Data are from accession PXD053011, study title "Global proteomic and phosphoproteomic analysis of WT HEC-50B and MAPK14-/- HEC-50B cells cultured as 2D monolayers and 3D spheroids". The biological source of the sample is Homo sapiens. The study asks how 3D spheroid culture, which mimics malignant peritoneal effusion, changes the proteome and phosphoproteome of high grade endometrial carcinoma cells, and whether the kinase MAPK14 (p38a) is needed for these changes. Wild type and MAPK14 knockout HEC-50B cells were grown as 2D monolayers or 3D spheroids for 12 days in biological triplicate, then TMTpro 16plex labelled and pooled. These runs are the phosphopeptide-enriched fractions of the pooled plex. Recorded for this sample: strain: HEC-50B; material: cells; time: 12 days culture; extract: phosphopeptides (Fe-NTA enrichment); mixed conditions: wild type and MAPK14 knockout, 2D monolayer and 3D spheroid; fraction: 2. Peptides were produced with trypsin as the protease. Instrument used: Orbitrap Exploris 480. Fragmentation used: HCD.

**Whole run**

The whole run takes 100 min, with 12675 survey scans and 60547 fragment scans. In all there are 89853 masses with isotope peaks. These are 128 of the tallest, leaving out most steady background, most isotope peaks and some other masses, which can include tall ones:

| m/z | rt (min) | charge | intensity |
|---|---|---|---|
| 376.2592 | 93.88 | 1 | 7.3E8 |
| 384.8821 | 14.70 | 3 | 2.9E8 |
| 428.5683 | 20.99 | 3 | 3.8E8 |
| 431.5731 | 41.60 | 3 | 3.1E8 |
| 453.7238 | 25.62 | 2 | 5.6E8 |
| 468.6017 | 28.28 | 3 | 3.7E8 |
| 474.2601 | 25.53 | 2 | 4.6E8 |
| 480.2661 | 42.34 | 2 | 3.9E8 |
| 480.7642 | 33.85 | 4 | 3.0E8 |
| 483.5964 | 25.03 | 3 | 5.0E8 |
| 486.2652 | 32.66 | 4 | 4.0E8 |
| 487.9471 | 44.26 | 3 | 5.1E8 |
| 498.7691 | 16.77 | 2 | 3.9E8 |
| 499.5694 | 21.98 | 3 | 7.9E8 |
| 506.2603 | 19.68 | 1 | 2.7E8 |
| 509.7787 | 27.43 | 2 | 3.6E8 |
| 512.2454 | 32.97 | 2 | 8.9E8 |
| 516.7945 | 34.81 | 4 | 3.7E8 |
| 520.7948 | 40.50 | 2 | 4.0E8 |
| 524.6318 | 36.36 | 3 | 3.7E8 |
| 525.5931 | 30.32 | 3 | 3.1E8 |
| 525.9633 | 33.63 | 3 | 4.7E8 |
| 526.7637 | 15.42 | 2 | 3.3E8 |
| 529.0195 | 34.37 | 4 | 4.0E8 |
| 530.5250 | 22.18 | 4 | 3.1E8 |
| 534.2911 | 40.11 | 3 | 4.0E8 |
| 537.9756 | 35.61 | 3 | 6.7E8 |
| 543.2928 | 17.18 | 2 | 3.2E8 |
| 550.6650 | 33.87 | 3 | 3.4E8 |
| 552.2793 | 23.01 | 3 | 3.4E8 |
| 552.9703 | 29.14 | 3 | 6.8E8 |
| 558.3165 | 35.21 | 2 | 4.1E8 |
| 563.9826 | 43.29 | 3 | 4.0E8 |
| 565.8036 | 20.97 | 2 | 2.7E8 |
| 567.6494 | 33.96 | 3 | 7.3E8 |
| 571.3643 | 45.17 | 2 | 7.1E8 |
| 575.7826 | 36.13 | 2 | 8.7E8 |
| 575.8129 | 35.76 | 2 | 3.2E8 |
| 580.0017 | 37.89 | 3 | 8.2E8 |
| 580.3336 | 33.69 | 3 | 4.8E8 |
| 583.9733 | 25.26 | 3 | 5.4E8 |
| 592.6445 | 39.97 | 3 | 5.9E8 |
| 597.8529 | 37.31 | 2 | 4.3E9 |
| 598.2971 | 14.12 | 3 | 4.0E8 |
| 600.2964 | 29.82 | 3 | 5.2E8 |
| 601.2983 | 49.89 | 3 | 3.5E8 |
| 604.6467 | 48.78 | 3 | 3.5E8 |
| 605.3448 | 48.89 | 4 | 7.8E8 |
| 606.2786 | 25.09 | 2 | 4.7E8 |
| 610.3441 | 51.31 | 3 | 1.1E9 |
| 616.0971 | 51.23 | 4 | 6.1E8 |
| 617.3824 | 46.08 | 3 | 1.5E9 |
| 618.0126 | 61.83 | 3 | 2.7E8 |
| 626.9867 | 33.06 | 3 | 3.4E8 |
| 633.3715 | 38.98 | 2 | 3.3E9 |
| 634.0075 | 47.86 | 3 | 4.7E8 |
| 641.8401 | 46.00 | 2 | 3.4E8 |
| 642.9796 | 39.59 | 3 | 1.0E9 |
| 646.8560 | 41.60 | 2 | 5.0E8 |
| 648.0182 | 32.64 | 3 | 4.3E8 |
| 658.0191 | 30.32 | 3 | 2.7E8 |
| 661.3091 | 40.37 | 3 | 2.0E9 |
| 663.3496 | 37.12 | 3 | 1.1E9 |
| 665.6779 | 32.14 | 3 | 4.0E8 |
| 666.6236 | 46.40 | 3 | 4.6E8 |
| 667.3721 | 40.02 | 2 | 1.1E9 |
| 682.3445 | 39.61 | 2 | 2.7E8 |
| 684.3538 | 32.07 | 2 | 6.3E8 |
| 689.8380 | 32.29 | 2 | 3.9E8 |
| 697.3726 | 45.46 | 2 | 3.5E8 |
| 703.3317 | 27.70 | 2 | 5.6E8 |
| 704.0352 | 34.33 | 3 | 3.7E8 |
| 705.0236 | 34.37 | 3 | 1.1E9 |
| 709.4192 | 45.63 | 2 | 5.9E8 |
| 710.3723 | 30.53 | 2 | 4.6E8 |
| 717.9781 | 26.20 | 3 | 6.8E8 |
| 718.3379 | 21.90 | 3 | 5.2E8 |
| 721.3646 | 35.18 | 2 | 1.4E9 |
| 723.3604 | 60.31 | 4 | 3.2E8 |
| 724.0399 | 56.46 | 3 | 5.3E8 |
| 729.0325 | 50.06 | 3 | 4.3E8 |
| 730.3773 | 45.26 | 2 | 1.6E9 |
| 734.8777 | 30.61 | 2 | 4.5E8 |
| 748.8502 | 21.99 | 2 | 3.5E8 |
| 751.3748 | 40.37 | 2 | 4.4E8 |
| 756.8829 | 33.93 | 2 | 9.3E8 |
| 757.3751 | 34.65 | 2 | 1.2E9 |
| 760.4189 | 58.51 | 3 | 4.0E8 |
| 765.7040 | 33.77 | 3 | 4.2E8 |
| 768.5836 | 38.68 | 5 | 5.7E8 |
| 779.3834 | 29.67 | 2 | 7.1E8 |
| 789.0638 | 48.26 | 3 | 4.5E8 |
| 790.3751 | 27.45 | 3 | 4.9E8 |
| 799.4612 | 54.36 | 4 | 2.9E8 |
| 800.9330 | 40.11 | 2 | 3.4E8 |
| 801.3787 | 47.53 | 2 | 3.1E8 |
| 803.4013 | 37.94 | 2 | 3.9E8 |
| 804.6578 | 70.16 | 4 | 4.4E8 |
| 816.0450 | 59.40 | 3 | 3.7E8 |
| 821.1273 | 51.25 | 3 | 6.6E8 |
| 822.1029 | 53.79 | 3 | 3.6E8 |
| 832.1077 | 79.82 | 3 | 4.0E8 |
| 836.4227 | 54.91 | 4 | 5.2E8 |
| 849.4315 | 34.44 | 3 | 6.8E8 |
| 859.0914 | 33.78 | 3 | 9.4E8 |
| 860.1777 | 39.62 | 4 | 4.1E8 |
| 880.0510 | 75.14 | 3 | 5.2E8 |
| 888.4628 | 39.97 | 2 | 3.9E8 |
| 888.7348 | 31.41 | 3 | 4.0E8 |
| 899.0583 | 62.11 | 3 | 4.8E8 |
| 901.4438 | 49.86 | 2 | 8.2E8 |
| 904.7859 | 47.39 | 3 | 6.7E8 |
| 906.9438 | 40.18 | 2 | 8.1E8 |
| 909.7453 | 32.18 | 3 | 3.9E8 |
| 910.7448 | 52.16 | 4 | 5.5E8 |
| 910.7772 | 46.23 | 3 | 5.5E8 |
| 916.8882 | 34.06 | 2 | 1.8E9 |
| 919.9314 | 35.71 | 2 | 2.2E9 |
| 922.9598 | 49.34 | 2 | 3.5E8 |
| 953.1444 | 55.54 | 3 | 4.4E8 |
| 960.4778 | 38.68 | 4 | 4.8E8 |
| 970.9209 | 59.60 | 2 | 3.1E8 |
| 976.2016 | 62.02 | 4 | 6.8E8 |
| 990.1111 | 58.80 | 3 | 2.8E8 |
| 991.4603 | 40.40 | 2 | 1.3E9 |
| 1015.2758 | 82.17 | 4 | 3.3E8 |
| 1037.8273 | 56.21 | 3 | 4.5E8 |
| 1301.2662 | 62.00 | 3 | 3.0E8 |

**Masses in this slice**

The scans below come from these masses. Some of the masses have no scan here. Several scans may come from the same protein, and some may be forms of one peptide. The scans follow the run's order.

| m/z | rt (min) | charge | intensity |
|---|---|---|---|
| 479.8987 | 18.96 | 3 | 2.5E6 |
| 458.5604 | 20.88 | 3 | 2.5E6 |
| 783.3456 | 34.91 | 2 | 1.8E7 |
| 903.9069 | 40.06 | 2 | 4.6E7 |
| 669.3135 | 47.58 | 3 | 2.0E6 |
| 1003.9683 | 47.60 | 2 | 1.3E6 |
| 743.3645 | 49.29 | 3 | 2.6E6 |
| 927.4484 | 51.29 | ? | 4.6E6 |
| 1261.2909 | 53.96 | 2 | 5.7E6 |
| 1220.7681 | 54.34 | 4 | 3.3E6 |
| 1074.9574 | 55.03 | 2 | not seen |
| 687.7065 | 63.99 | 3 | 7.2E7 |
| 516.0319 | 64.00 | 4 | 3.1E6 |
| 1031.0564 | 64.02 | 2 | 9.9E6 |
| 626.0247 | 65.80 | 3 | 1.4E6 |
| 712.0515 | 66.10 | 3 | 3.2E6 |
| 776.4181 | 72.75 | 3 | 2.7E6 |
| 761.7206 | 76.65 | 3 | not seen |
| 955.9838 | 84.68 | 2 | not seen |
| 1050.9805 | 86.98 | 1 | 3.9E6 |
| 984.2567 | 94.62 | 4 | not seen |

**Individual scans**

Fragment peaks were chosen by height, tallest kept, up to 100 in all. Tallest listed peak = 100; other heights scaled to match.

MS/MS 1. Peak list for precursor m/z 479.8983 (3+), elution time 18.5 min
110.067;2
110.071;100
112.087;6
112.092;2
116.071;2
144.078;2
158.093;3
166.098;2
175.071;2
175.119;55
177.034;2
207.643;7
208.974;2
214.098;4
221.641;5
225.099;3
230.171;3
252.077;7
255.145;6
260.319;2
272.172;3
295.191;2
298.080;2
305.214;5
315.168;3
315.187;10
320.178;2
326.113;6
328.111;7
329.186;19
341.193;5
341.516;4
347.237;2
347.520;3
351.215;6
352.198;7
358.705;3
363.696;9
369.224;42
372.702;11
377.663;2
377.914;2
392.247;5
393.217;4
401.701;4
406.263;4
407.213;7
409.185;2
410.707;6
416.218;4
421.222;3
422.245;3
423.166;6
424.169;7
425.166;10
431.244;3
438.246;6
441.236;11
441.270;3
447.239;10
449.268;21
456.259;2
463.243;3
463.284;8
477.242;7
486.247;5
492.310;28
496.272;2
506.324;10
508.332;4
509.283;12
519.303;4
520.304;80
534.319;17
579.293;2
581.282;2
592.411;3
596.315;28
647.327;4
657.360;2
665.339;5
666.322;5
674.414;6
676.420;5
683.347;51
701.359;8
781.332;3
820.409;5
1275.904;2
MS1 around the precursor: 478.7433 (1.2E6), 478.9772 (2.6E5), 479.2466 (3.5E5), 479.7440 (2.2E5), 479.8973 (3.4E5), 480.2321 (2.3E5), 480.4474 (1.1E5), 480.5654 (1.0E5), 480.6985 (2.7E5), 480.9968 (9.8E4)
Fragment assignments: 175.12 (y1 +R) | 272.17 (y2 +P) | 369.22 (y3 +P) | 456.26 (y4 +S) | 781.33 (y7 +SS[Phospho]A) | 392.25 (b1 +[TMTpro]-S) | 449.27 (b2 +G) | 520.30 (b3 +A) | 657.36 (b4 +H) | 329.19 (b4++) | 372.70 (b5++ +S) | 158.09 (y1-NH3) | 255.15 (y2-NH3) | 351.22 (y3-H2O) | 352.20 (y3-NH3) | 438.25 (y4-H2O) | 509.28 (y5-H2O) | 596.32 (y6-H3PO4) | 683.35 (y7-H3PO4) | 820.41 (y8-H3PO4) | 410.71 (y8-H3PO4++) | 320.18 (b4-H2O++) | 363.70 (b5-H2O++) | 407.21 (b6-H3PO4++) | 486.25 (b8-H3PO4++) | 492.31 (a3) | 447.24 (precursor-H3PO4+++) | 225.10 (HS internal) | 110.07 (imm. H) | 112.09 (imm. R-NH3) | 305.21 (cleaved tag)
Proposed peptide: [TMTpro]-SGAHSS[Phospho]ASPPR
Probability: 0.55
Next best: [TMTpro]-SGAHSSAS[Phospho]PPR (prob. 0.40)
The fragments leave the site open.
From: Negative elongation factor E (NELFE, P18615)

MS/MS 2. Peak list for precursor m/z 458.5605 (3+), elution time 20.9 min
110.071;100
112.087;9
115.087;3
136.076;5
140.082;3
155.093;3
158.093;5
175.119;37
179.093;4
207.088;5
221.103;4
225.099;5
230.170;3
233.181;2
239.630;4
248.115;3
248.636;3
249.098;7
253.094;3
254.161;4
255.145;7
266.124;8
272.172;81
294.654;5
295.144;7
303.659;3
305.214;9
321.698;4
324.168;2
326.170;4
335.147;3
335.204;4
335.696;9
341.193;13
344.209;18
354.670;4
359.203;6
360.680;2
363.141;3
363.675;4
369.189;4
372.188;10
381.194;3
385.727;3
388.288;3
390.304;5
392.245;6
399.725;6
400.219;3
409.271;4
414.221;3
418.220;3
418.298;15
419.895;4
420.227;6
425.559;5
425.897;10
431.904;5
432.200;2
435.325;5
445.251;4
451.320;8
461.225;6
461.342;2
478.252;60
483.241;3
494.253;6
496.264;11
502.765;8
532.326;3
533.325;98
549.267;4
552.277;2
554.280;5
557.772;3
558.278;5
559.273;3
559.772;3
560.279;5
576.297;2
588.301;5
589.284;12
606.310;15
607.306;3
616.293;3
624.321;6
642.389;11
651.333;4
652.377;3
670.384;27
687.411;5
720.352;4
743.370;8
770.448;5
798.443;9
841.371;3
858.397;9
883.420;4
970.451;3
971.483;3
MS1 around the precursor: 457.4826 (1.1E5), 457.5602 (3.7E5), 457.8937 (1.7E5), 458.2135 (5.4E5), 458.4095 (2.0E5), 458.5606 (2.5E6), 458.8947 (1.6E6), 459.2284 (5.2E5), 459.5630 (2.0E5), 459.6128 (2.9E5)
Fragment assignments: 175.12 (y1 +R) | 272.17 (y2 +P) | 418.30 (b1 +[TMTpro]-L) | 533.33 (b2 +D) | 670.38 (b3 +H) | 335.70 (b3++) | 798.44 (b4 +Q) | 399.73 (b4++) | 158.09 (y1-NH3) | 254.16 (y2-H2O) | 255.15 (y2-NH3) | 341.19 (y3-H3PO4) | 478.25 (y4-H3PO4) | 239.63 (y4-H3PO4++) | 606.31 (y5-H3PO4) | 303.66 (y5-H3PO4++) | 743.37 (y6-H3PO4) | 372.19 (y6-H3PO4++) | 858.40 (y7-H3PO4) | 652.38 (b3-H2O) | 502.77 (b6-H3PO4++) | 390.30 (a1) | 642.39 (a3) | 770.45 (a4) | 425.90 (precursor-H3PO4+++) | 225.10 (DH-CO internal) | 253.09 (DH internal) | 266.12 (HQ internal) | 110.07 (imm. H) | 112.09 (imm. R-NH3) | 305.21 (cleaved tag)
Proposed peptide: [TMTpro]-LDHQHS[Phospho]PR
Probability: 0.99
Next best: none close
From: FYVE, RhoGEF and PH domain-containing protein 6 (FGD6, Q6ZV73)

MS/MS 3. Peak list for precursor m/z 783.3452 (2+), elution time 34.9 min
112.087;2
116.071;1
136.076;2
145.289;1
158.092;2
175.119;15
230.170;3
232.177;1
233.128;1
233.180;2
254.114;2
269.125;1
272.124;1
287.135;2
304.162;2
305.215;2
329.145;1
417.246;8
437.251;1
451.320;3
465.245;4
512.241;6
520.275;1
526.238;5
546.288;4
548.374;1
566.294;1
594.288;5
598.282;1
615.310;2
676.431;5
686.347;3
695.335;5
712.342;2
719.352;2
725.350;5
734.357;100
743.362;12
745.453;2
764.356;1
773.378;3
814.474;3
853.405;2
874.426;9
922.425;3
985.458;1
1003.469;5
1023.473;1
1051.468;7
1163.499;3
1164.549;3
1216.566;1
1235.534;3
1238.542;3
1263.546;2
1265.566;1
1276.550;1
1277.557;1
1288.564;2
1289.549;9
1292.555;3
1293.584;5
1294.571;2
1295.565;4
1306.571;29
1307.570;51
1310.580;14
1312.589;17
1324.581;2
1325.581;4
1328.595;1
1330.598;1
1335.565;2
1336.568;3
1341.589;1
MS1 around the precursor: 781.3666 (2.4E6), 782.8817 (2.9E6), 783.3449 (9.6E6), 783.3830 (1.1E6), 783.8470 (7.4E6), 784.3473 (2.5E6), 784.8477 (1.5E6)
Fragment assignments: 175.12 (y1 +R) | 304.16 (y2 +E) | 417.25 (y3 +L) | 546.29 (y4 +E) | 465.25 (b1 +[TMTpro]-C[Carbamidomethyl]) | 594.29 (b2 +E) | 695.34 (b3 +T) | 853.41 (b5 +SA) | 158.09 (y1-NH3) | 287.14 (y2-NH3) | 615.31 (y5-H3PO4) | 686.35 (y6-H3PO4) | 773.38 (y7-H3PO4) | 874.43 (y8-H3PO4) | 1003.47 (y9-H3PO4) | 764.36 (b4-H2O) | 922.43 (b6-H3PO4) | 1051.47 (b7-H3PO4) | 1164.55 (b8-H3PO4) | 1293.58 (b9-H3PO4) | 437.25 (a1) | 566.29 (a2) | 734.36 (precursor-H3PO4++) | 112.09 (imm. R-NH3) | 305.22 (cleaved tag)
Proposed peptide: [TMTpro]-C[Carbamidomethyl]ETSAS[Phospho]ELER
Probability: 0.98
Next best: none close
From: Reduced folate transporter (SLC19A1, P41440)

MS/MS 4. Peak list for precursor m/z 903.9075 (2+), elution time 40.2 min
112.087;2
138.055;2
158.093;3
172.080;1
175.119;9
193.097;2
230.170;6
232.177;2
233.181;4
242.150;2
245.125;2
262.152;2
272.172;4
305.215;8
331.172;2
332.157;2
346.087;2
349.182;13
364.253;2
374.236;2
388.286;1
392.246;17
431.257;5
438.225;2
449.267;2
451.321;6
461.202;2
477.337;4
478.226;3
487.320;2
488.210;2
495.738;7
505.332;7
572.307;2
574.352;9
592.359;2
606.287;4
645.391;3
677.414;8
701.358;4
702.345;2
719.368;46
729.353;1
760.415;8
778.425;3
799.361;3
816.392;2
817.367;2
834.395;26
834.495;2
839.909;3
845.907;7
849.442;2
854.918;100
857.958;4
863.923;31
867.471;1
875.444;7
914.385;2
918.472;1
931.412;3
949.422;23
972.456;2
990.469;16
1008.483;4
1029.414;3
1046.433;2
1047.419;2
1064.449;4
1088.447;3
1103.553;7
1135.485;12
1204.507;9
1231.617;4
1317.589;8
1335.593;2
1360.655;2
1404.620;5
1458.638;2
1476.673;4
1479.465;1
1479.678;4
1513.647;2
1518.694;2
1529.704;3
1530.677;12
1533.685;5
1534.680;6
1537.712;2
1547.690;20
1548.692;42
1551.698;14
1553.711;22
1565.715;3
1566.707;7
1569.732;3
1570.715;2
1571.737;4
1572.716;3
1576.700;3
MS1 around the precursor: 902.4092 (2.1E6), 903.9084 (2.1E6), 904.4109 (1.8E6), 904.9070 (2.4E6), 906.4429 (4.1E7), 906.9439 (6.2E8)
Fragment assignments: 175.12 (y1 +R) | 262.15 (y2 +S) | 349.18 (y3 +S) | 478.23 (y4 +E) | 606.29 (y5 +Q) | 719.37 (y6 +L) | 834.40 (y7 +D) | 949.42 (y8 +D) | 1064.45 (y9 +D) | 1135.49 (y10 +A) | 392.25 (b1 +[TMTpro]-S) | 505.33 (b2 +I) | 1088.45 (b7) | 1458.64 (b10 +LQE) | 158.09 (y1-NH3) | 245.13 (y2-NH3) | 331.17 (y3-H2O) | 332.16 (y3-NH3) | 461.20 (y4-NH3) | 701.36 (y6-H2O) | 702.35 (y6-NH3) | 816.39 (y7-H2O) | 817.37 (y7-NH3) | 931.41 (y8-H2O) | 1046.43 (y9-H2O) | 1047.42 (y9-NH3) | 1204.51 (y11-H3PO4) | 1317.59 (y12-H3PO4) | 487.32 (b2-H2O) | 574.35 (b3-H3PO4) | 645.39 (b4-H3PO4) | 760.42 (b5-H3PO4) | 875.44 (b6-H3PO4) | 990.47 (b7-H3PO4) | 1103.55 (b8-H3PO4) | 1231.62 (b9-H3PO4) | 1360.66 (b10-H3PO4) | 364.25 (a1) | 477.34 (a2) | 854.92 (precursor-H3PO4++) | 242.15 (LQ internal) | 346.09 (DDD internal) | 112.09 (imm. R-NH3) | 305.22 (cleaved tag)
Proposed peptide: [TMTpro]-SIS[Phospho]ADDDLQESSR
Probability: 0.99
Next best: none close
From: Negative elongation factor E (NELFE, P18615)

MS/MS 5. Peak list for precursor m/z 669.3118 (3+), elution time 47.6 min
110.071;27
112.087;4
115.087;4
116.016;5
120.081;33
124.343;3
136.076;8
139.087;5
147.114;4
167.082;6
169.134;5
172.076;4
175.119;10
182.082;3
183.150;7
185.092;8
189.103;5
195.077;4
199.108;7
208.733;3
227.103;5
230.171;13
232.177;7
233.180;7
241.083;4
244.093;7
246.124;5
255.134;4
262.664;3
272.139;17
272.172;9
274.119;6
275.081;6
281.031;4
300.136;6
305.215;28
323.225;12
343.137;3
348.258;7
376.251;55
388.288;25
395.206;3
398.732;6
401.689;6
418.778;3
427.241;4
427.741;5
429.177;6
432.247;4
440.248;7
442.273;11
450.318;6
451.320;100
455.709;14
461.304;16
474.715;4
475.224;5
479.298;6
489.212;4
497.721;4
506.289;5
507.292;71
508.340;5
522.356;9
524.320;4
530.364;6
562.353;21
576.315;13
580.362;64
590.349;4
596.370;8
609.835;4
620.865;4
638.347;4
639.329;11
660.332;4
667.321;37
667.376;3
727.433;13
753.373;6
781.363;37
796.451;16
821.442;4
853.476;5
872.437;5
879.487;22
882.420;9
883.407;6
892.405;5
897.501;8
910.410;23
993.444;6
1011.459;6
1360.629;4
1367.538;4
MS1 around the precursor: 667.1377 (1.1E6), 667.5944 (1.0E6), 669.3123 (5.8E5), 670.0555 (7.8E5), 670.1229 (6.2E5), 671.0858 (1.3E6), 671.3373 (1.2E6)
Fragment assignments: 451.32 (y1 +K[TMTpro]) | 580.36 (y2 +E) | 727.43 (y3 +F) | 376.25 (b1 +[TMTpro]-A) | 507.29 (b2 +M) | 667.32 (b3 +C[Carbamidomethyl]) | 781.36 (b4 +N) | 910.41 (b5 +E) | 1011.46 (b6 +T) | 562.35 (y2-H2O) | 796.45 (y4-H3PO4) | 398.73 (y4-H3PO4++) | 897.50 (y5-H3PO4) | 892.41 (b5-H2O) | 993.44 (b6-H2O) | 348.26 (a1) | 479.30 (a2) | 639.33 (a3) | 753.37 (a4) | 244.09 (NE internal) | 275.08 (C[Carbamidomethyl]N internal) | 120.08 (imm. F) | 305.22 (cleaved tag)
Proposed peptide: [TMTpro]-AMC[Carbamidomethyl]NETTS[Phospho]FEK[TMTpro]
Probability: 0.98
Next best: none close
From: FYVE, RhoGEF and PH domain-containing protein 6 (FGD6, Q6ZV73)

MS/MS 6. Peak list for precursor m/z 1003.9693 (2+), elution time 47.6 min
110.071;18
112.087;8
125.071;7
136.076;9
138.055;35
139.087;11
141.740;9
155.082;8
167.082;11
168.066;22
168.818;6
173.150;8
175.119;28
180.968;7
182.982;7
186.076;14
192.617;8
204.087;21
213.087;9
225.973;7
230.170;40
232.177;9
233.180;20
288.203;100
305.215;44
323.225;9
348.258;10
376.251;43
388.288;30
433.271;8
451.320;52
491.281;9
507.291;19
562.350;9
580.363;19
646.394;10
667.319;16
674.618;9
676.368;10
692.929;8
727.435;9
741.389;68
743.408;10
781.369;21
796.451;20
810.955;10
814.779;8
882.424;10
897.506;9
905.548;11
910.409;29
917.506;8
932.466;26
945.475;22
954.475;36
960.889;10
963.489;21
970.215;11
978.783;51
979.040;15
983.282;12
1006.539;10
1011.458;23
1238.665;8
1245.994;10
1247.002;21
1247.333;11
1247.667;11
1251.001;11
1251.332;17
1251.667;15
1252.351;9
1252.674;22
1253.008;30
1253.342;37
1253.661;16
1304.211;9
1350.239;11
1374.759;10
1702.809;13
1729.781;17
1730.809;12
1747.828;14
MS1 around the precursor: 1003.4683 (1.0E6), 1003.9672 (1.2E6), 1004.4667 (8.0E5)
Fragment assignments: 451.32 (y1 +K[TMTpro]) | 580.36 (y2 +E) | 727.44 (y3 +F) | 376.25 (b1 +[TMTpro]-A) | 507.29 (b2 +M) | 667.32 (b3 +C[Carbamidomethyl]) | 781.37 (b4 +N) | 910.41 (b5 +E) | 1011.46 (b6 +T) | 562.35 (y2-H2O) | 796.45 (y4-H3PO4) | 897.51 (y5-H3PO4) | 348.26 (a1) | 954.48 (precursor-H3PO4++) | 305.22 (cleaved tag)
Proposed peptide: [TMTpro]-AMC[Carbamidomethyl]NETTS[Phospho]FEK[TMTpro] at M+1
Probability: 0.95
Next best: [TMTpro]-AMC[Carbamidomethyl]NETT[Phospho]SFEK[TMTpro] at M+1 (prob. 0.05)
The fragments leave the site open.
From: FYVE, RhoGEF and PH domain-containing protein 6 (FGD6, Q6ZV73)

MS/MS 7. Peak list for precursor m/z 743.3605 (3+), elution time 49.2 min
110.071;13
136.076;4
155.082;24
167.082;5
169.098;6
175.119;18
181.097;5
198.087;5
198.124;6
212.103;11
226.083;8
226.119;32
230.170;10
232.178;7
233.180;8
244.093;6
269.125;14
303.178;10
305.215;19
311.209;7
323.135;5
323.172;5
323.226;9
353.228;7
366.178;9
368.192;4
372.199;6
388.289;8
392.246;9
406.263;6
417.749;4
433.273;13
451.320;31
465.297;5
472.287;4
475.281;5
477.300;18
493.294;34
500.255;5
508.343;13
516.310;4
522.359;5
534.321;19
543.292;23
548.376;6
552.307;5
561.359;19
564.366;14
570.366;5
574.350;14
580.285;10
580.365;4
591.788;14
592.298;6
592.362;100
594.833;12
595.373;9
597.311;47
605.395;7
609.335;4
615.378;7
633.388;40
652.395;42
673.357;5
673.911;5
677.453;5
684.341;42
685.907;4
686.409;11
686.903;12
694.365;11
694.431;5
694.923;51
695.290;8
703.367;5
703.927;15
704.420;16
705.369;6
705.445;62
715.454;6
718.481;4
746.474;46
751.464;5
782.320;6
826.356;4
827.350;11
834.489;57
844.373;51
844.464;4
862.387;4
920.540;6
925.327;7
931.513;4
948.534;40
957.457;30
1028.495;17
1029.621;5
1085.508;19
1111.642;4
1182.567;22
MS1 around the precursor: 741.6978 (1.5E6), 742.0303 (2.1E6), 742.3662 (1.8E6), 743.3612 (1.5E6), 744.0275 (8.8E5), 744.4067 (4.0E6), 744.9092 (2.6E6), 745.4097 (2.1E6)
Fragment assignments: 175.12 (y1 +R) | 303.18 (y2 +Q) | 695.29 (y5 +PQS[Phospho]) | 782.32 (y6 +S) | 392.25 (b1 +[TMTpro]-S) | 493.29 (b2 +T) | 592.36 (b3 +V) | 705.45 (b4 +I) | 834.49 (b5 +E) | 948.53 (b6 +N) | 372.20 (y3-H3PO4) | 500.26 (y4-H3PO4) | 597.31 (y5-H3PO4) | 684.34 (y6-H3PO4) | 844.37 (y7-H3PO4) | 925.33 (y7-NH3) | 957.46 (y8-H3PO4) | 1028.50 (y9-H3PO4) | 1085.51 (y10-H3PO4) | 1182.57 (y11-H3PO4) | 591.79 (y11-H3PO4++) | 475.28 (b2-H2O) | 574.35 (b3-H2O) | 931.51 (b6-NH3) | 465.30 (a2) | 564.37 (a3) | 677.45 (a4) | 920.54 (a6) | 155.08 (PG internal) | 198.12 (PQ-CO internal) | 212.10 (NP internal) | 226.08 (EN-H2O internal) | 226.12 (PQ internal) | 244.09 (EN internal) | 269.13 (NPG internal) | 305.22 (cleaved tag)
Proposed peptide: [TMTpro]-STVIENPGALC[Carbamidomethyl]SPQS[Phospho]QR
Probability: 0.99
Next best: none close
From: Tyrosine-protein kinase FRK (FRK, P42685)

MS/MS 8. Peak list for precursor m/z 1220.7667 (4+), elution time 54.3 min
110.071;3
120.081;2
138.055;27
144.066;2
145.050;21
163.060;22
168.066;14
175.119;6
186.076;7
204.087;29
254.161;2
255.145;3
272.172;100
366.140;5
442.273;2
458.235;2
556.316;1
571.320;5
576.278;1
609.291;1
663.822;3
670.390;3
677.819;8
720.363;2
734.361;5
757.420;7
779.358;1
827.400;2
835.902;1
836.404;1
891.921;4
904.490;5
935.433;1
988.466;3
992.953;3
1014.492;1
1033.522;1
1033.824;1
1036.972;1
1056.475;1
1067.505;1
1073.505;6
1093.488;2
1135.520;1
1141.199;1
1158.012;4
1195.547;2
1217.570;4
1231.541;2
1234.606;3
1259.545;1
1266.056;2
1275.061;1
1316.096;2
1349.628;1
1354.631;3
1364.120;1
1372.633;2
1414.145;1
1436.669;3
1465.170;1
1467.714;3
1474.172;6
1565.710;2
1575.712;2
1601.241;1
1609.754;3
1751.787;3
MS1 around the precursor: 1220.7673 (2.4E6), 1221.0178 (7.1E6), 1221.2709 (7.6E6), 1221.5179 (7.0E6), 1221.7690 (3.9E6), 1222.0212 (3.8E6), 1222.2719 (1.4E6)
Fragment assignments: 175.12 (y1 +R) | 272.17 (y2 +P) | 458.24 (y4 +AD) | 571.32 (y5 +I) | 670.39 (y6 +V) | 757.42 (y7 +S) | 904.49 (y8 +F) | 1033.52 (y9 +E) | 1234.61 (y11 +SN) | 1349.63 (y12 +D) | 1436.67 (y13 +S) | 1565.71 (y14 +E) | 1751.79 (y15 +W) | 442.27 (b1 +[TMTpro]-H) | 556.32 (b2 +N) | 1014.49 (b6) | 576.28 (b7++ +H) | 1056.48 (b15++) | 1372.63 (b21++) | 254.16 (y2-H2O) | 255.15 (y2-NH3) | 1217.57 (y11-NH3) | 609.29 (y11-NH3++) | 992.95 (y17-NH3++) | 1364.12 (b21-NH3++) | 138.06 (oxonium HexNAc fragment) | 144.07 (oxonium HexNAc fragment) | 168.07 (oxonium HexNAc-2H2O) | 186.08 (oxonium HexNAc-H2O) | 204.09 (oxonium HexNAc) | 366.14 (oxonium HexHexNAc) | 1073.51 (Y1+++) | 1141.20 (Y2+++) | 1609.75 (Y1++) | 110.07 (imm. H) | 120.08 (imm. F)
Proposed peptide: [TMTpro]-HNN[Glycan:HexNAc2Hex9]DTQHIWESDSNEFSVIADPR
Probability: 0.90
Next best: none close
From: Endoplasmin (HSP90B1, P14625)

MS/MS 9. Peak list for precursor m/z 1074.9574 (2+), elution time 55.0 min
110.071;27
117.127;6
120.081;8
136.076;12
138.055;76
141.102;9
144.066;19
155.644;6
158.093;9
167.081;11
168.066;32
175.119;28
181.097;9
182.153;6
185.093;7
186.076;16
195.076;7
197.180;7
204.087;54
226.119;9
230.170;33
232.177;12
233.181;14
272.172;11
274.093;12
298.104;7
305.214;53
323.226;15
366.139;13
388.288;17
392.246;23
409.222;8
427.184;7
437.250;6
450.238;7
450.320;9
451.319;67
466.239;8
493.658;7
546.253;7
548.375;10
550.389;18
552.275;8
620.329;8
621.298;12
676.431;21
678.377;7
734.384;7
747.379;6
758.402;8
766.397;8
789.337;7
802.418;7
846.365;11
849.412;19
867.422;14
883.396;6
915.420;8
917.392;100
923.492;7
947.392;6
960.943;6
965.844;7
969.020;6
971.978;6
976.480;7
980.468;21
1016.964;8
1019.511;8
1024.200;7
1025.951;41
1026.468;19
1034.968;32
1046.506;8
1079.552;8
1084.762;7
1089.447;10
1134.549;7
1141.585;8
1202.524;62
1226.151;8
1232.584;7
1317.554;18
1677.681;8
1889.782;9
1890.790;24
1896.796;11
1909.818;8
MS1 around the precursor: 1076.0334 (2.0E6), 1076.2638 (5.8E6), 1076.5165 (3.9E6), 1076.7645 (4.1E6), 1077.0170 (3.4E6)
Fragment assignments: 175.12 (y1 +R) | 409.22 (y3 +YA) | 466.24 (y4 +G) | 789.34 (y6 +C[Carbamidomethyl]Y) | 846.37 (y7 +G) | 917.39 (y8 +A) | 1089.45 (y10 +GD) | 1202.52 (y11 +L) | 1317.55 (y12 +D) | 392.25 (b1 +[TMTpro]-S) | 552.28 (b2 +C[Carbamidomethyl]) | 947.39 (b5 +S[Phospho]LD) | 158.09 (y1-NH3) | 621.30 (b3-H3PO4) | 734.38 (b4-H3PO4) | 849.41 (b5-H3PO4) | 1019.51 (b7-H3PO4) | 1134.55 (b8-H3PO4) | 1025.95 (precursor-H3PO4++) | 136.08 (imm. Y) | 305.21 (cleaved tag)
Proposed peptide: [TMTpro]-SC[Carbamidomethyl]S[Phospho]LDLGDAGC[Carbamidomethyl]YGYAR
Probability: 0.99
Next best: none close
From: Leucine-rich repeat and fibronectin type-III domain-containing protein 4 (LRFN4, Q6PJG9)

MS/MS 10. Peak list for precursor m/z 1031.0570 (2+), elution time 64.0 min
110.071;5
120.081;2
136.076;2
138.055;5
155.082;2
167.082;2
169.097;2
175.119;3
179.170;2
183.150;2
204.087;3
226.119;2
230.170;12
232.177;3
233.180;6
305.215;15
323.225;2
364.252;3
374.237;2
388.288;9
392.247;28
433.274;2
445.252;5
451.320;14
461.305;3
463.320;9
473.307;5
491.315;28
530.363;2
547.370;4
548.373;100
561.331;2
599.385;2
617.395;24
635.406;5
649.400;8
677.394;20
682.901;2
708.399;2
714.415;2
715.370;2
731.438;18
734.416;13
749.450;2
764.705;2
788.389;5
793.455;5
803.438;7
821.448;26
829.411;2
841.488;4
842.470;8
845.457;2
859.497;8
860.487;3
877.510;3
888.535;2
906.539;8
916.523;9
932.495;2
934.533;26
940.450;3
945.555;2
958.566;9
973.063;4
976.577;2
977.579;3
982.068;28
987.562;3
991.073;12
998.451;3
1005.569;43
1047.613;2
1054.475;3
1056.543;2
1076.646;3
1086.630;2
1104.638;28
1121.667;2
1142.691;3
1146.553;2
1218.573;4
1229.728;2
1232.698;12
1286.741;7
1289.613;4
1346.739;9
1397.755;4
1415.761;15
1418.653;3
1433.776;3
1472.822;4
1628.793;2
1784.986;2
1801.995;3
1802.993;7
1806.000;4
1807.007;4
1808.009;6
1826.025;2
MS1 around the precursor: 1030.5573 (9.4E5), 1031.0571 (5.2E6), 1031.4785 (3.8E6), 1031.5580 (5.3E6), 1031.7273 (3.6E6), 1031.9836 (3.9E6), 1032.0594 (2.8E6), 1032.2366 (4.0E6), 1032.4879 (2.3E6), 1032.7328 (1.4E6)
Fragment assignments: 451.32 (y1 +K[TMTpro]) | 548.37 (y2 +P) | 715.37 (y3 +S[Phospho]) | 829.41 (y4 +N) | 1056.54 (y6 +VQ) | 392.25 (b1 +[TMTpro]-S) | 491.32 (b2 +V) | 677.39 (b3 +W) | 734.42 (b4 +G) | 821.45 (b5 +S) | 934.53 (b6 +L) | 1005.57 (b7 +A) | 1104.64 (b8 +V) | 1232.70 (b9 +Q) | 1346.74 (b10 +N) | 530.36 (y2-H2O) | 617.40 (y3-H3PO4) | 731.44 (y4-H3PO4) | 859.50 (y5-H3PO4) | 940.45 (y5-NH3) | 958.57 (y6-H3PO4) | 1142.69 (y8-H3PO4) | 1229.73 (y9-H3PO4) | 1286.74 (y10-H3PO4) | 1472.82 (y11-H3PO4) | 473.31 (b2-H2O) | 803.44 (b5-H2O) | 916.52 (b6-H2O) | 987.56 (b7-H2O) | 1086.63 (b8-H2O) | 1415.76 (b11-H3PO4) | 364.25 (a1) | 463.32 (a2) | 649.40 (a3) | 793.46 (a5) | 906.54 (a6) | 977.58 (a7) | 1076.65 (a8) | 982.07 (precursor-H3PO4++) | 305.22 (cleaved tag)
Proposed peptide: [TMTpro]-SVWGSLAVQNS[Phospho]PK[TMTpro]
Probability: 0.99
Next best: none close
From: Negative elongation factor E (NELFE, P18615)

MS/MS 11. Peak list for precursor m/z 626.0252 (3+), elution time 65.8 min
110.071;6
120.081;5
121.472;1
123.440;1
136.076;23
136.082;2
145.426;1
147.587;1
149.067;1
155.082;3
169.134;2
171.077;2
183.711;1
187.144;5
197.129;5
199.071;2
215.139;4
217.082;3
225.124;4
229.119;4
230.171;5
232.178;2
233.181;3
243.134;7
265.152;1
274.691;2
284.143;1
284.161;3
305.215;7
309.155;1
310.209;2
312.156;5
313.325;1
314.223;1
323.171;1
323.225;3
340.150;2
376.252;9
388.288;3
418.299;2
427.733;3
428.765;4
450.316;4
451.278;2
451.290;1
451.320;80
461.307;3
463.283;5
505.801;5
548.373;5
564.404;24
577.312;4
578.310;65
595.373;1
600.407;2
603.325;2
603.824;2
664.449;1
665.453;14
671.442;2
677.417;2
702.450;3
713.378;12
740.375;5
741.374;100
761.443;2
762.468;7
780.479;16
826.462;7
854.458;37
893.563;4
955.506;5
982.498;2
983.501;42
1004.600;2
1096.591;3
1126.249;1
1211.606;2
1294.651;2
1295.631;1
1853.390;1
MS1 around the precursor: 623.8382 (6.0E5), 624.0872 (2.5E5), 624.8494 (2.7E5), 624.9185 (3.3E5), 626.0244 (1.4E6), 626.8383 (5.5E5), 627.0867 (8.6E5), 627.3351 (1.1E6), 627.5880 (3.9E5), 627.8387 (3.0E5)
Fragment assignments: 451.32 (y1 +K[TMTpro]) | 564.40 (y2 +I) | 665.45 (y3 +T) | 780.48 (y4 +D) | 893.56 (y5 +L) | 376.25 (b1 +[TMTpro]-A) | 463.28 (b2 +S) | 578.31 (b3 +D) | 741.37 (b4 +Y) | 854.46 (b5 +L) | 983.50 (b6 +E) | 1096.59 (b7 +L) | 1211.61 (b8 +D) | 762.47 (y4-H2O) | 1004.60 (y6-H2O) | 1294.65 (b9-H2O) | 713.38 (a4) | 826.46 (a5) | 955.51 (a6) | 187.14 (TI-CO internal) | 197.13 (TI-H2O internal) | 199.07 (DT-H2O internal) | 215.14 (TI internal) | 217.08 (DT internal) | 225.12 (LE-H2O internal) | 229.12 (LD internal) | 243.13 (LE internal) | 136.08 (imm. Y) | 305.22 (cleaved tag)
Proposed peptide: [TMTpro]-ASDYLELDTIK[TMTpro]
Probability: 0.99
Next best: none close
From: Endoplasmin (HSP90B1, P14625)

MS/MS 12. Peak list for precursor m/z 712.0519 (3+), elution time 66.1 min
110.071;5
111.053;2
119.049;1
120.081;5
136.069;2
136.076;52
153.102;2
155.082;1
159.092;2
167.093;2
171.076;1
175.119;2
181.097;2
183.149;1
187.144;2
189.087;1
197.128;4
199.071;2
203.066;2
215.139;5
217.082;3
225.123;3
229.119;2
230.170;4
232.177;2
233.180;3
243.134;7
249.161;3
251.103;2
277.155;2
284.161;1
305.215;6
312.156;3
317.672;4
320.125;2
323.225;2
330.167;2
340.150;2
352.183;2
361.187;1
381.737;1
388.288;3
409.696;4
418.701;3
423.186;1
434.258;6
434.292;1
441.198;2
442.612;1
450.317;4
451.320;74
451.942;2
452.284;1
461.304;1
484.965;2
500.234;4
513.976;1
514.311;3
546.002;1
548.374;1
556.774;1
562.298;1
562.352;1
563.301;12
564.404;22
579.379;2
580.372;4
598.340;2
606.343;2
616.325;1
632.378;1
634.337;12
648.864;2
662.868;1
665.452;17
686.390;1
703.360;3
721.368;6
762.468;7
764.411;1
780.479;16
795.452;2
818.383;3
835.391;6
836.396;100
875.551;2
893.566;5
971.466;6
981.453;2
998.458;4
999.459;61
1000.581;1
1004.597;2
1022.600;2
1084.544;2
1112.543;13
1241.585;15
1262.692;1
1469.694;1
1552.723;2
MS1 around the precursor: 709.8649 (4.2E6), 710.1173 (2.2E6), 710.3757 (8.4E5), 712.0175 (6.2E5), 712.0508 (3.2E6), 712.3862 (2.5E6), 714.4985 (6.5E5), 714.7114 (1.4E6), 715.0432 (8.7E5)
Compared with scan 11, this peptide measures about 258.08 Da heavier. The peaks in common include that scan's y1, y2, y3, y4 and y5. Moved by the same mass: that scan's b1 to 634.34 (b3 here), b2 to 721.37 (b4 here), b3 to 836.40 (b5 here), b4 to 999.46 (b6 here), b5 to 1112.54 (b7 here).
Fragment assignments: 451.32 (y1 +K[TMTpro]) | 564.40 (y2 +I) | 665.45 (y3 +T) | 780.48 (y4 +D) | 893.57 (y5 +L) | 1022.60 (y6 +E) | 434.26 (b1 +[TMTpro]-E) | 563.30 (b2 +E) | 634.34 (b3 +A) | 721.37 (b4 +S) | 836.40 (b5 +D) | 999.46 (b6 +Y) | 1112.54 (b7 +L) | 1241.59 (b8 +E) | 1469.69 (b10 +LD) | 434.29 (y1-NH3) | 762.47 (y4-H2O) | 381.74 (y4-H2O++) | 875.55 (y5-H2O) | 1004.60 (y6-H2O) | 616.33 (b3-H2O) | 703.36 (b4-H2O) | 818.38 (b5-H2O) | 981.45 (b6-H2O) | 1552.72 (b11-H2O) | 606.34 (a3) | 971.47 (a6) | 1084.54 (a7) | 187.14 (TI-CO internal) | 189.09 (DT-CO internal) | 197.13 (TI-H2O internal) | 199.07 (DT-H2O internal) | 203.07 (SD internal) | 215.14 (TI internal) | 217.08 (DT internal) | 225.12 (LE-H2O internal) | 229.12 (LD internal) | 243.13 (LE internal) | 249.16 (YL-CO internal) | 277.16 (YL internal) | 312.16 (LDT-H2O internal) | 330.17 (LDT internal) | 136.08 (imm. Y) | 305.22 (cleaved tag)
Proposed peptide: [TMTpro]-EEASDYLELDTIK[TMTpro]
Probability: 0.99
Next best: none close
From: Endoplasmin (HSP90B1, P14625)

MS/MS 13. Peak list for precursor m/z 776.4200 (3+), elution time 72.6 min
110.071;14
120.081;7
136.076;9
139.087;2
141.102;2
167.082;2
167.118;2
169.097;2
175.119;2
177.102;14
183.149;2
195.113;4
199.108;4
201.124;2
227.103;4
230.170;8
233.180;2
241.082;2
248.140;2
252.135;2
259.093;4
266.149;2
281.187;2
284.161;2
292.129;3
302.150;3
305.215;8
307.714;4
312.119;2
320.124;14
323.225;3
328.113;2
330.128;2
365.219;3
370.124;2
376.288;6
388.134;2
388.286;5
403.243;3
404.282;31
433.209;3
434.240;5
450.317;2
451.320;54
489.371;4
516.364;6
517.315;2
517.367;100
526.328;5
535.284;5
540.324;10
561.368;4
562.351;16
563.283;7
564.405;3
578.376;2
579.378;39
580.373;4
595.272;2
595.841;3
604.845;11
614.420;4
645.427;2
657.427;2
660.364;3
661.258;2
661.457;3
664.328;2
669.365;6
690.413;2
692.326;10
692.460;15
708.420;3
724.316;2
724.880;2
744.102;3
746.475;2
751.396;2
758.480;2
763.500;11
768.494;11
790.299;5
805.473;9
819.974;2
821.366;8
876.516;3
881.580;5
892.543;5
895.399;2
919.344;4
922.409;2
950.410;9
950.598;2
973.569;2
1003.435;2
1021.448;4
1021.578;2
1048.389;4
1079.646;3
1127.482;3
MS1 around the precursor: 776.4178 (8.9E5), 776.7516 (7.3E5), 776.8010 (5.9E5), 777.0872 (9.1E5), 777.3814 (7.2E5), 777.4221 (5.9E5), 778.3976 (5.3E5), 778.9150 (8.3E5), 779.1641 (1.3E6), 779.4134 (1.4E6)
Fragment assignments: 451.32 (y1 +K[TMTpro]) | 579.38 (y2 +Q) | 692.46 (y3 +L) | 763.50 (y4 +A) | 892.54 (y5 +E) | 1021.58 (y6 +E) | 404.28 (b1 +[TMTpro]-V) | 517.37 (b2 +I) | 614.42 (b3 +P) | 768.49 (b5 +PG) | 881.58 (b6 +L) | 561.37 (y2-H2O) | 562.35 (y2-NH3) | 746.48 (y4-NH3) | 950.60 (b7-H3PO4) | 1079.65 (b8-H3PO4) | 376.29 (a1) | 489.37 (a2) | 167.12 (PP-CO internal) | 195.11 (PP internal) | 241.08 (EE-H2O internal) | 252.14 (PPG internal) | 259.09 (EE internal) | 312.12 (EEA-H2O internal) | 330.13 (EEA internal) | 365.22 (IPPG internal) | 370.12 (EEE-H2O internal) | 388.13 (EEE internal) | 661.26 (PPGLS[Phospho]E internal) | 305.22 (cleaved tag)
Proposed peptide: [TMTpro]-VIPPGLS[Phospho]EEEEALQK[TMTpro]
Probability: 0.99
Next best: none close
From: Negative elongation factor E (NELFE, P18615)

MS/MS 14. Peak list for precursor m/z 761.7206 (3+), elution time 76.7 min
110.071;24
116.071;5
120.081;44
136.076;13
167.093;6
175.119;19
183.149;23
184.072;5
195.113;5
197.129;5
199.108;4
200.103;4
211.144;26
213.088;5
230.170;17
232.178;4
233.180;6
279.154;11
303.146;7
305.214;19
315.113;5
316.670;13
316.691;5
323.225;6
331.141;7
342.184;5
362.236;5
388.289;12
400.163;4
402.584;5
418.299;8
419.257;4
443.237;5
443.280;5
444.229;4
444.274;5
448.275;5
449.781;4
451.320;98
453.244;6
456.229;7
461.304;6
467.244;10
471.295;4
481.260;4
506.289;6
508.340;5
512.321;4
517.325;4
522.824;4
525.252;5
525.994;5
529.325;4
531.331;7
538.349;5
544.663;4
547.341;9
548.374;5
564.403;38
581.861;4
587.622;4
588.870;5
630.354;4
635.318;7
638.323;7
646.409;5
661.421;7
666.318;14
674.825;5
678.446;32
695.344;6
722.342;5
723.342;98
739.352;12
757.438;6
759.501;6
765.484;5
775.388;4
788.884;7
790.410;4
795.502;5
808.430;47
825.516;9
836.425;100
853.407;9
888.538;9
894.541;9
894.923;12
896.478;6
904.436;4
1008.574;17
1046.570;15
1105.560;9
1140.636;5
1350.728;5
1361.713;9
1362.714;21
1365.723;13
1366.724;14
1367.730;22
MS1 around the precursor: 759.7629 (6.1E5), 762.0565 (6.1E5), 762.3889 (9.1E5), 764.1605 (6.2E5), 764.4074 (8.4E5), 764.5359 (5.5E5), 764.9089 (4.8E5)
Fragment assignments: 451.32 (y1 +K[TMTpro]) | 564.40 (y2 +L) | 678.45 (y3 +N) | 825.52 (y4 +F) | 362.24 (b1 +[TMTpro]-G) | 419.26 (b2 +G) | 506.29 (b3 +S) | 666.32 (b4 +C[Carbamidomethyl]) | 723.34 (b5 +G) | 836.43 (b6 +L) | 1046.57 (b8 +PL) | 661.42 (y3-NH3) | 894.54 (y5-H3PO4) | 1008.57 (y6-H3PO4) | 638.32 (a4) | 695.34 (a5) | 808.43 (a6) | 183.15 (LP-CO internal) | 211.14 (LP internal) | 331.14 (C[Carbamidomethyl]GL internal) | 342.18 (PLM internal) | 456.23 (PLMN internal) | 120.08 (imm. F) | 305.21 (cleaved tag)
Proposed peptide: [TMTpro]-GGSC[Carbamidomethyl]GLPLMNS[Phospho]FNLK[TMTpro]
Probability: 0.99
Next best: none close
From: GATOR2 complex protein WDR24 (WDR24, Q96S15)

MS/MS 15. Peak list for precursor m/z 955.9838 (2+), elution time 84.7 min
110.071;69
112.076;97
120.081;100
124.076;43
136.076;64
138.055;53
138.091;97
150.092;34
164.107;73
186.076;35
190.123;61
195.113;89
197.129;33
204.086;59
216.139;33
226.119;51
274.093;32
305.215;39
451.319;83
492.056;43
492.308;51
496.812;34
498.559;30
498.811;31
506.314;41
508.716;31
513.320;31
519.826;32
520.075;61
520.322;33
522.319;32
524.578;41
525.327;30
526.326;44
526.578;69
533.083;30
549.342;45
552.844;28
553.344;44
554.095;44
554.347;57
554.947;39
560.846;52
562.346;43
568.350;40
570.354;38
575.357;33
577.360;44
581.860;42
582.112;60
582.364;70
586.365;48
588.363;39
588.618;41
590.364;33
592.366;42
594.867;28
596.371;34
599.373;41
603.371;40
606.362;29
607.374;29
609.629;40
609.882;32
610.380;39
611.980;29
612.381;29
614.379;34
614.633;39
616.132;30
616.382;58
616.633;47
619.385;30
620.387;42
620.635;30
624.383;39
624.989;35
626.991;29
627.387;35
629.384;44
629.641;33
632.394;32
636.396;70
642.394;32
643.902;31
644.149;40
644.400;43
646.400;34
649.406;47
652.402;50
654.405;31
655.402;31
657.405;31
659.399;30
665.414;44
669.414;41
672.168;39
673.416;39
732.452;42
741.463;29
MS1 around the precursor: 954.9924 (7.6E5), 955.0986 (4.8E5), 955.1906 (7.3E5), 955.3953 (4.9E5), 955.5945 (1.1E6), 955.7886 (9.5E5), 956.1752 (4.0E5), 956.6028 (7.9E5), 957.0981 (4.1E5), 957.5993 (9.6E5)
Fragment assignments: -
Proposed peptide: no peptide assigned

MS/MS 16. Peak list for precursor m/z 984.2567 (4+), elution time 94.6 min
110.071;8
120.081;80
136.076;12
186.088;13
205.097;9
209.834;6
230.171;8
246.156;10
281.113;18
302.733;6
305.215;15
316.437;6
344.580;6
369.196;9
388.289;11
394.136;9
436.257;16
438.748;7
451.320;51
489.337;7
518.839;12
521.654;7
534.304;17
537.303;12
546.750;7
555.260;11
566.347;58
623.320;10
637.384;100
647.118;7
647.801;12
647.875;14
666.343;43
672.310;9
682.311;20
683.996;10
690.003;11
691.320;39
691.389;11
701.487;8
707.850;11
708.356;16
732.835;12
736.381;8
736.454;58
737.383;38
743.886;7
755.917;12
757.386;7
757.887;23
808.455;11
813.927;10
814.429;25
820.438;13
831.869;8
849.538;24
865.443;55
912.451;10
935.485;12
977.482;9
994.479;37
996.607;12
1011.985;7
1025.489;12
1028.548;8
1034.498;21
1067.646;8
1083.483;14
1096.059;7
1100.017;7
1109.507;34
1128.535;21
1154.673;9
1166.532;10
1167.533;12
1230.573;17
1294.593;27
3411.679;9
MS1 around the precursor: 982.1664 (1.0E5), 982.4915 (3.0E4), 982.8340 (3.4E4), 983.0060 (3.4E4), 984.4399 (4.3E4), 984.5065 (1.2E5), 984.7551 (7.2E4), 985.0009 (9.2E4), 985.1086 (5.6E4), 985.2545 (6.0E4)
Fragment assignments: 451.32 (y1 +K[TMTpro]) | 566.35 (y2 +D) | 637.38 (y3 +A) | 736.45 (y4 +V) | 849.54 (y5 +L) | 996.61 (y6 +F) | 1067.65 (y7 +A) | 1154.67 (y8 +S) | 436.26 (b1 +[TMTpro]-M) | 537.30 (b2 +T) | 666.34 (b3 +E) | 737.38 (b4 +A) | 865.44 (b5 +Q) | 994.48 (b6 +E) | 1109.51 (b7 +D) | 1166.53 (b8 +G) | 1294.59 (b9 +Q) | 186.09 (GQ internal) | 205.10 (FG internal) | 120.08 (imm. F) | 136.08 (imm. Y) | 305.22 (cleaved tag) | 1167.53 (b8 iso1)
Proposed peptide: [TMTpro]-MTEAQEDGQSTSELIGQFGVGFYSAFLVADK[TMTpro]
Probability: 0.90
Next best: none close
From: Endoplasmin (HSP90B1, P14625)

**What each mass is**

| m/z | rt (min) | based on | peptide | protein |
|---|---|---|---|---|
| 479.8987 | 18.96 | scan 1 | [TMTpro]-SGAHSS[Phospho]ASPPR (site uncertain) | NELFE |
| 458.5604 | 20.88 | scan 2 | [TMTpro]-LDHQHS[Phospho]PR | FGD6 |
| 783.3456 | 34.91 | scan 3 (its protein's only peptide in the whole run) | [TMTpro]-C[Carbamidomethyl]ETSAS[Phospho]ELER | SLC19A1 (rests on one peptide) |
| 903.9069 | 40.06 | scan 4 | [TMTpro]-SIS[Phospho]ADDDLQESSR | NELFE |
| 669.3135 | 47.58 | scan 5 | [TMTpro]-AMC[Carbamidomethyl]NETTS[Phospho]FEK[TMTpro] | FGD6 |
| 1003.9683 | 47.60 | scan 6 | [TMTpro]-AMC[Carbamidomethyl]NETTS[Phospho]FEK[TMTpro] at M+1 (site uncertain) | FGD6 |
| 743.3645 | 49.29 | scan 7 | [TMTpro]-STVIENPGALC[Carbamidomethyl]SPQS[Phospho]QR | FRK |
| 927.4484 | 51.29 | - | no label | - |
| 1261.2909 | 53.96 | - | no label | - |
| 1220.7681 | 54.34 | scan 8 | [TMTpro]-HNN[Glycan:HexNAc2Hex9]DTQHIWESDSNEFSVIADPR | HSP90B1 |
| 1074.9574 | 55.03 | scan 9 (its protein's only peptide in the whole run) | [TMTpro]-SC[Carbamidomethyl]S[Phospho]LDLGDAGC[Carbamidomethyl]YGYAR | LRFN4 (rests on one peptide) |
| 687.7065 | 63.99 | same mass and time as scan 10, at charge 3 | [TMTpro]-SVWGSLAVQNS[Phospho]PK[TMTpro] | NELFE |
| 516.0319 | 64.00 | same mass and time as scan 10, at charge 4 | [TMTpro]-SVWGSLAVQNS[Phospho]PK[TMTpro] | NELFE |
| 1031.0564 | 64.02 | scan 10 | [TMTpro]-SVWGSLAVQNS[Phospho]PK[TMTpro] | NELFE |
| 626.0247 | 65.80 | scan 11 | [TMTpro]-ASDYLELDTIK[TMTpro] | HSP90B1 |
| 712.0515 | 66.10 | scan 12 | [TMTpro]-EEASDYLELDTIK[TMTpro] | HSP90B1 |
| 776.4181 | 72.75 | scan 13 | [TMTpro]-VIPPGLS[Phospho]EEEEALQK[TMTpro] | NELFE |
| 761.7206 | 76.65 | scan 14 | [TMTpro]-GGSC[Carbamidomethyl]GLPLMNS[Phospho]FNLK[TMTpro] | WDR24 |
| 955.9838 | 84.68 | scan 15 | no label | - |
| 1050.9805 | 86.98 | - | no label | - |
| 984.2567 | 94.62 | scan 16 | [TMTpro]-MTEAQEDGQSTSELIGQFGVGFYSAFLVADK[TMTpro] | HSP90B1 |

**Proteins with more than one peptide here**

- Scans 1, 4, 10 and 13: 4 peptides of Negative elongation factor E (NELFE, P18615). These scans cover residues 3-17, 113-125, 174-184 and 343-355 of its 380 residues.
- Scans 2, 5 and 6: 2 peptides of FYVE, RhoGEF and PH domain-containing protein 6 (FGD6, Q6ZV73). These scans cover residues 403-413 and 1283-1290 of its 1430 residues.
- Scans 8, 11, 12 and 16: 4 peptides of Endoplasmin (HSP90B1, P14625). These scans cover residues 178-208, 215-237 and 253-265 of its 803 residues.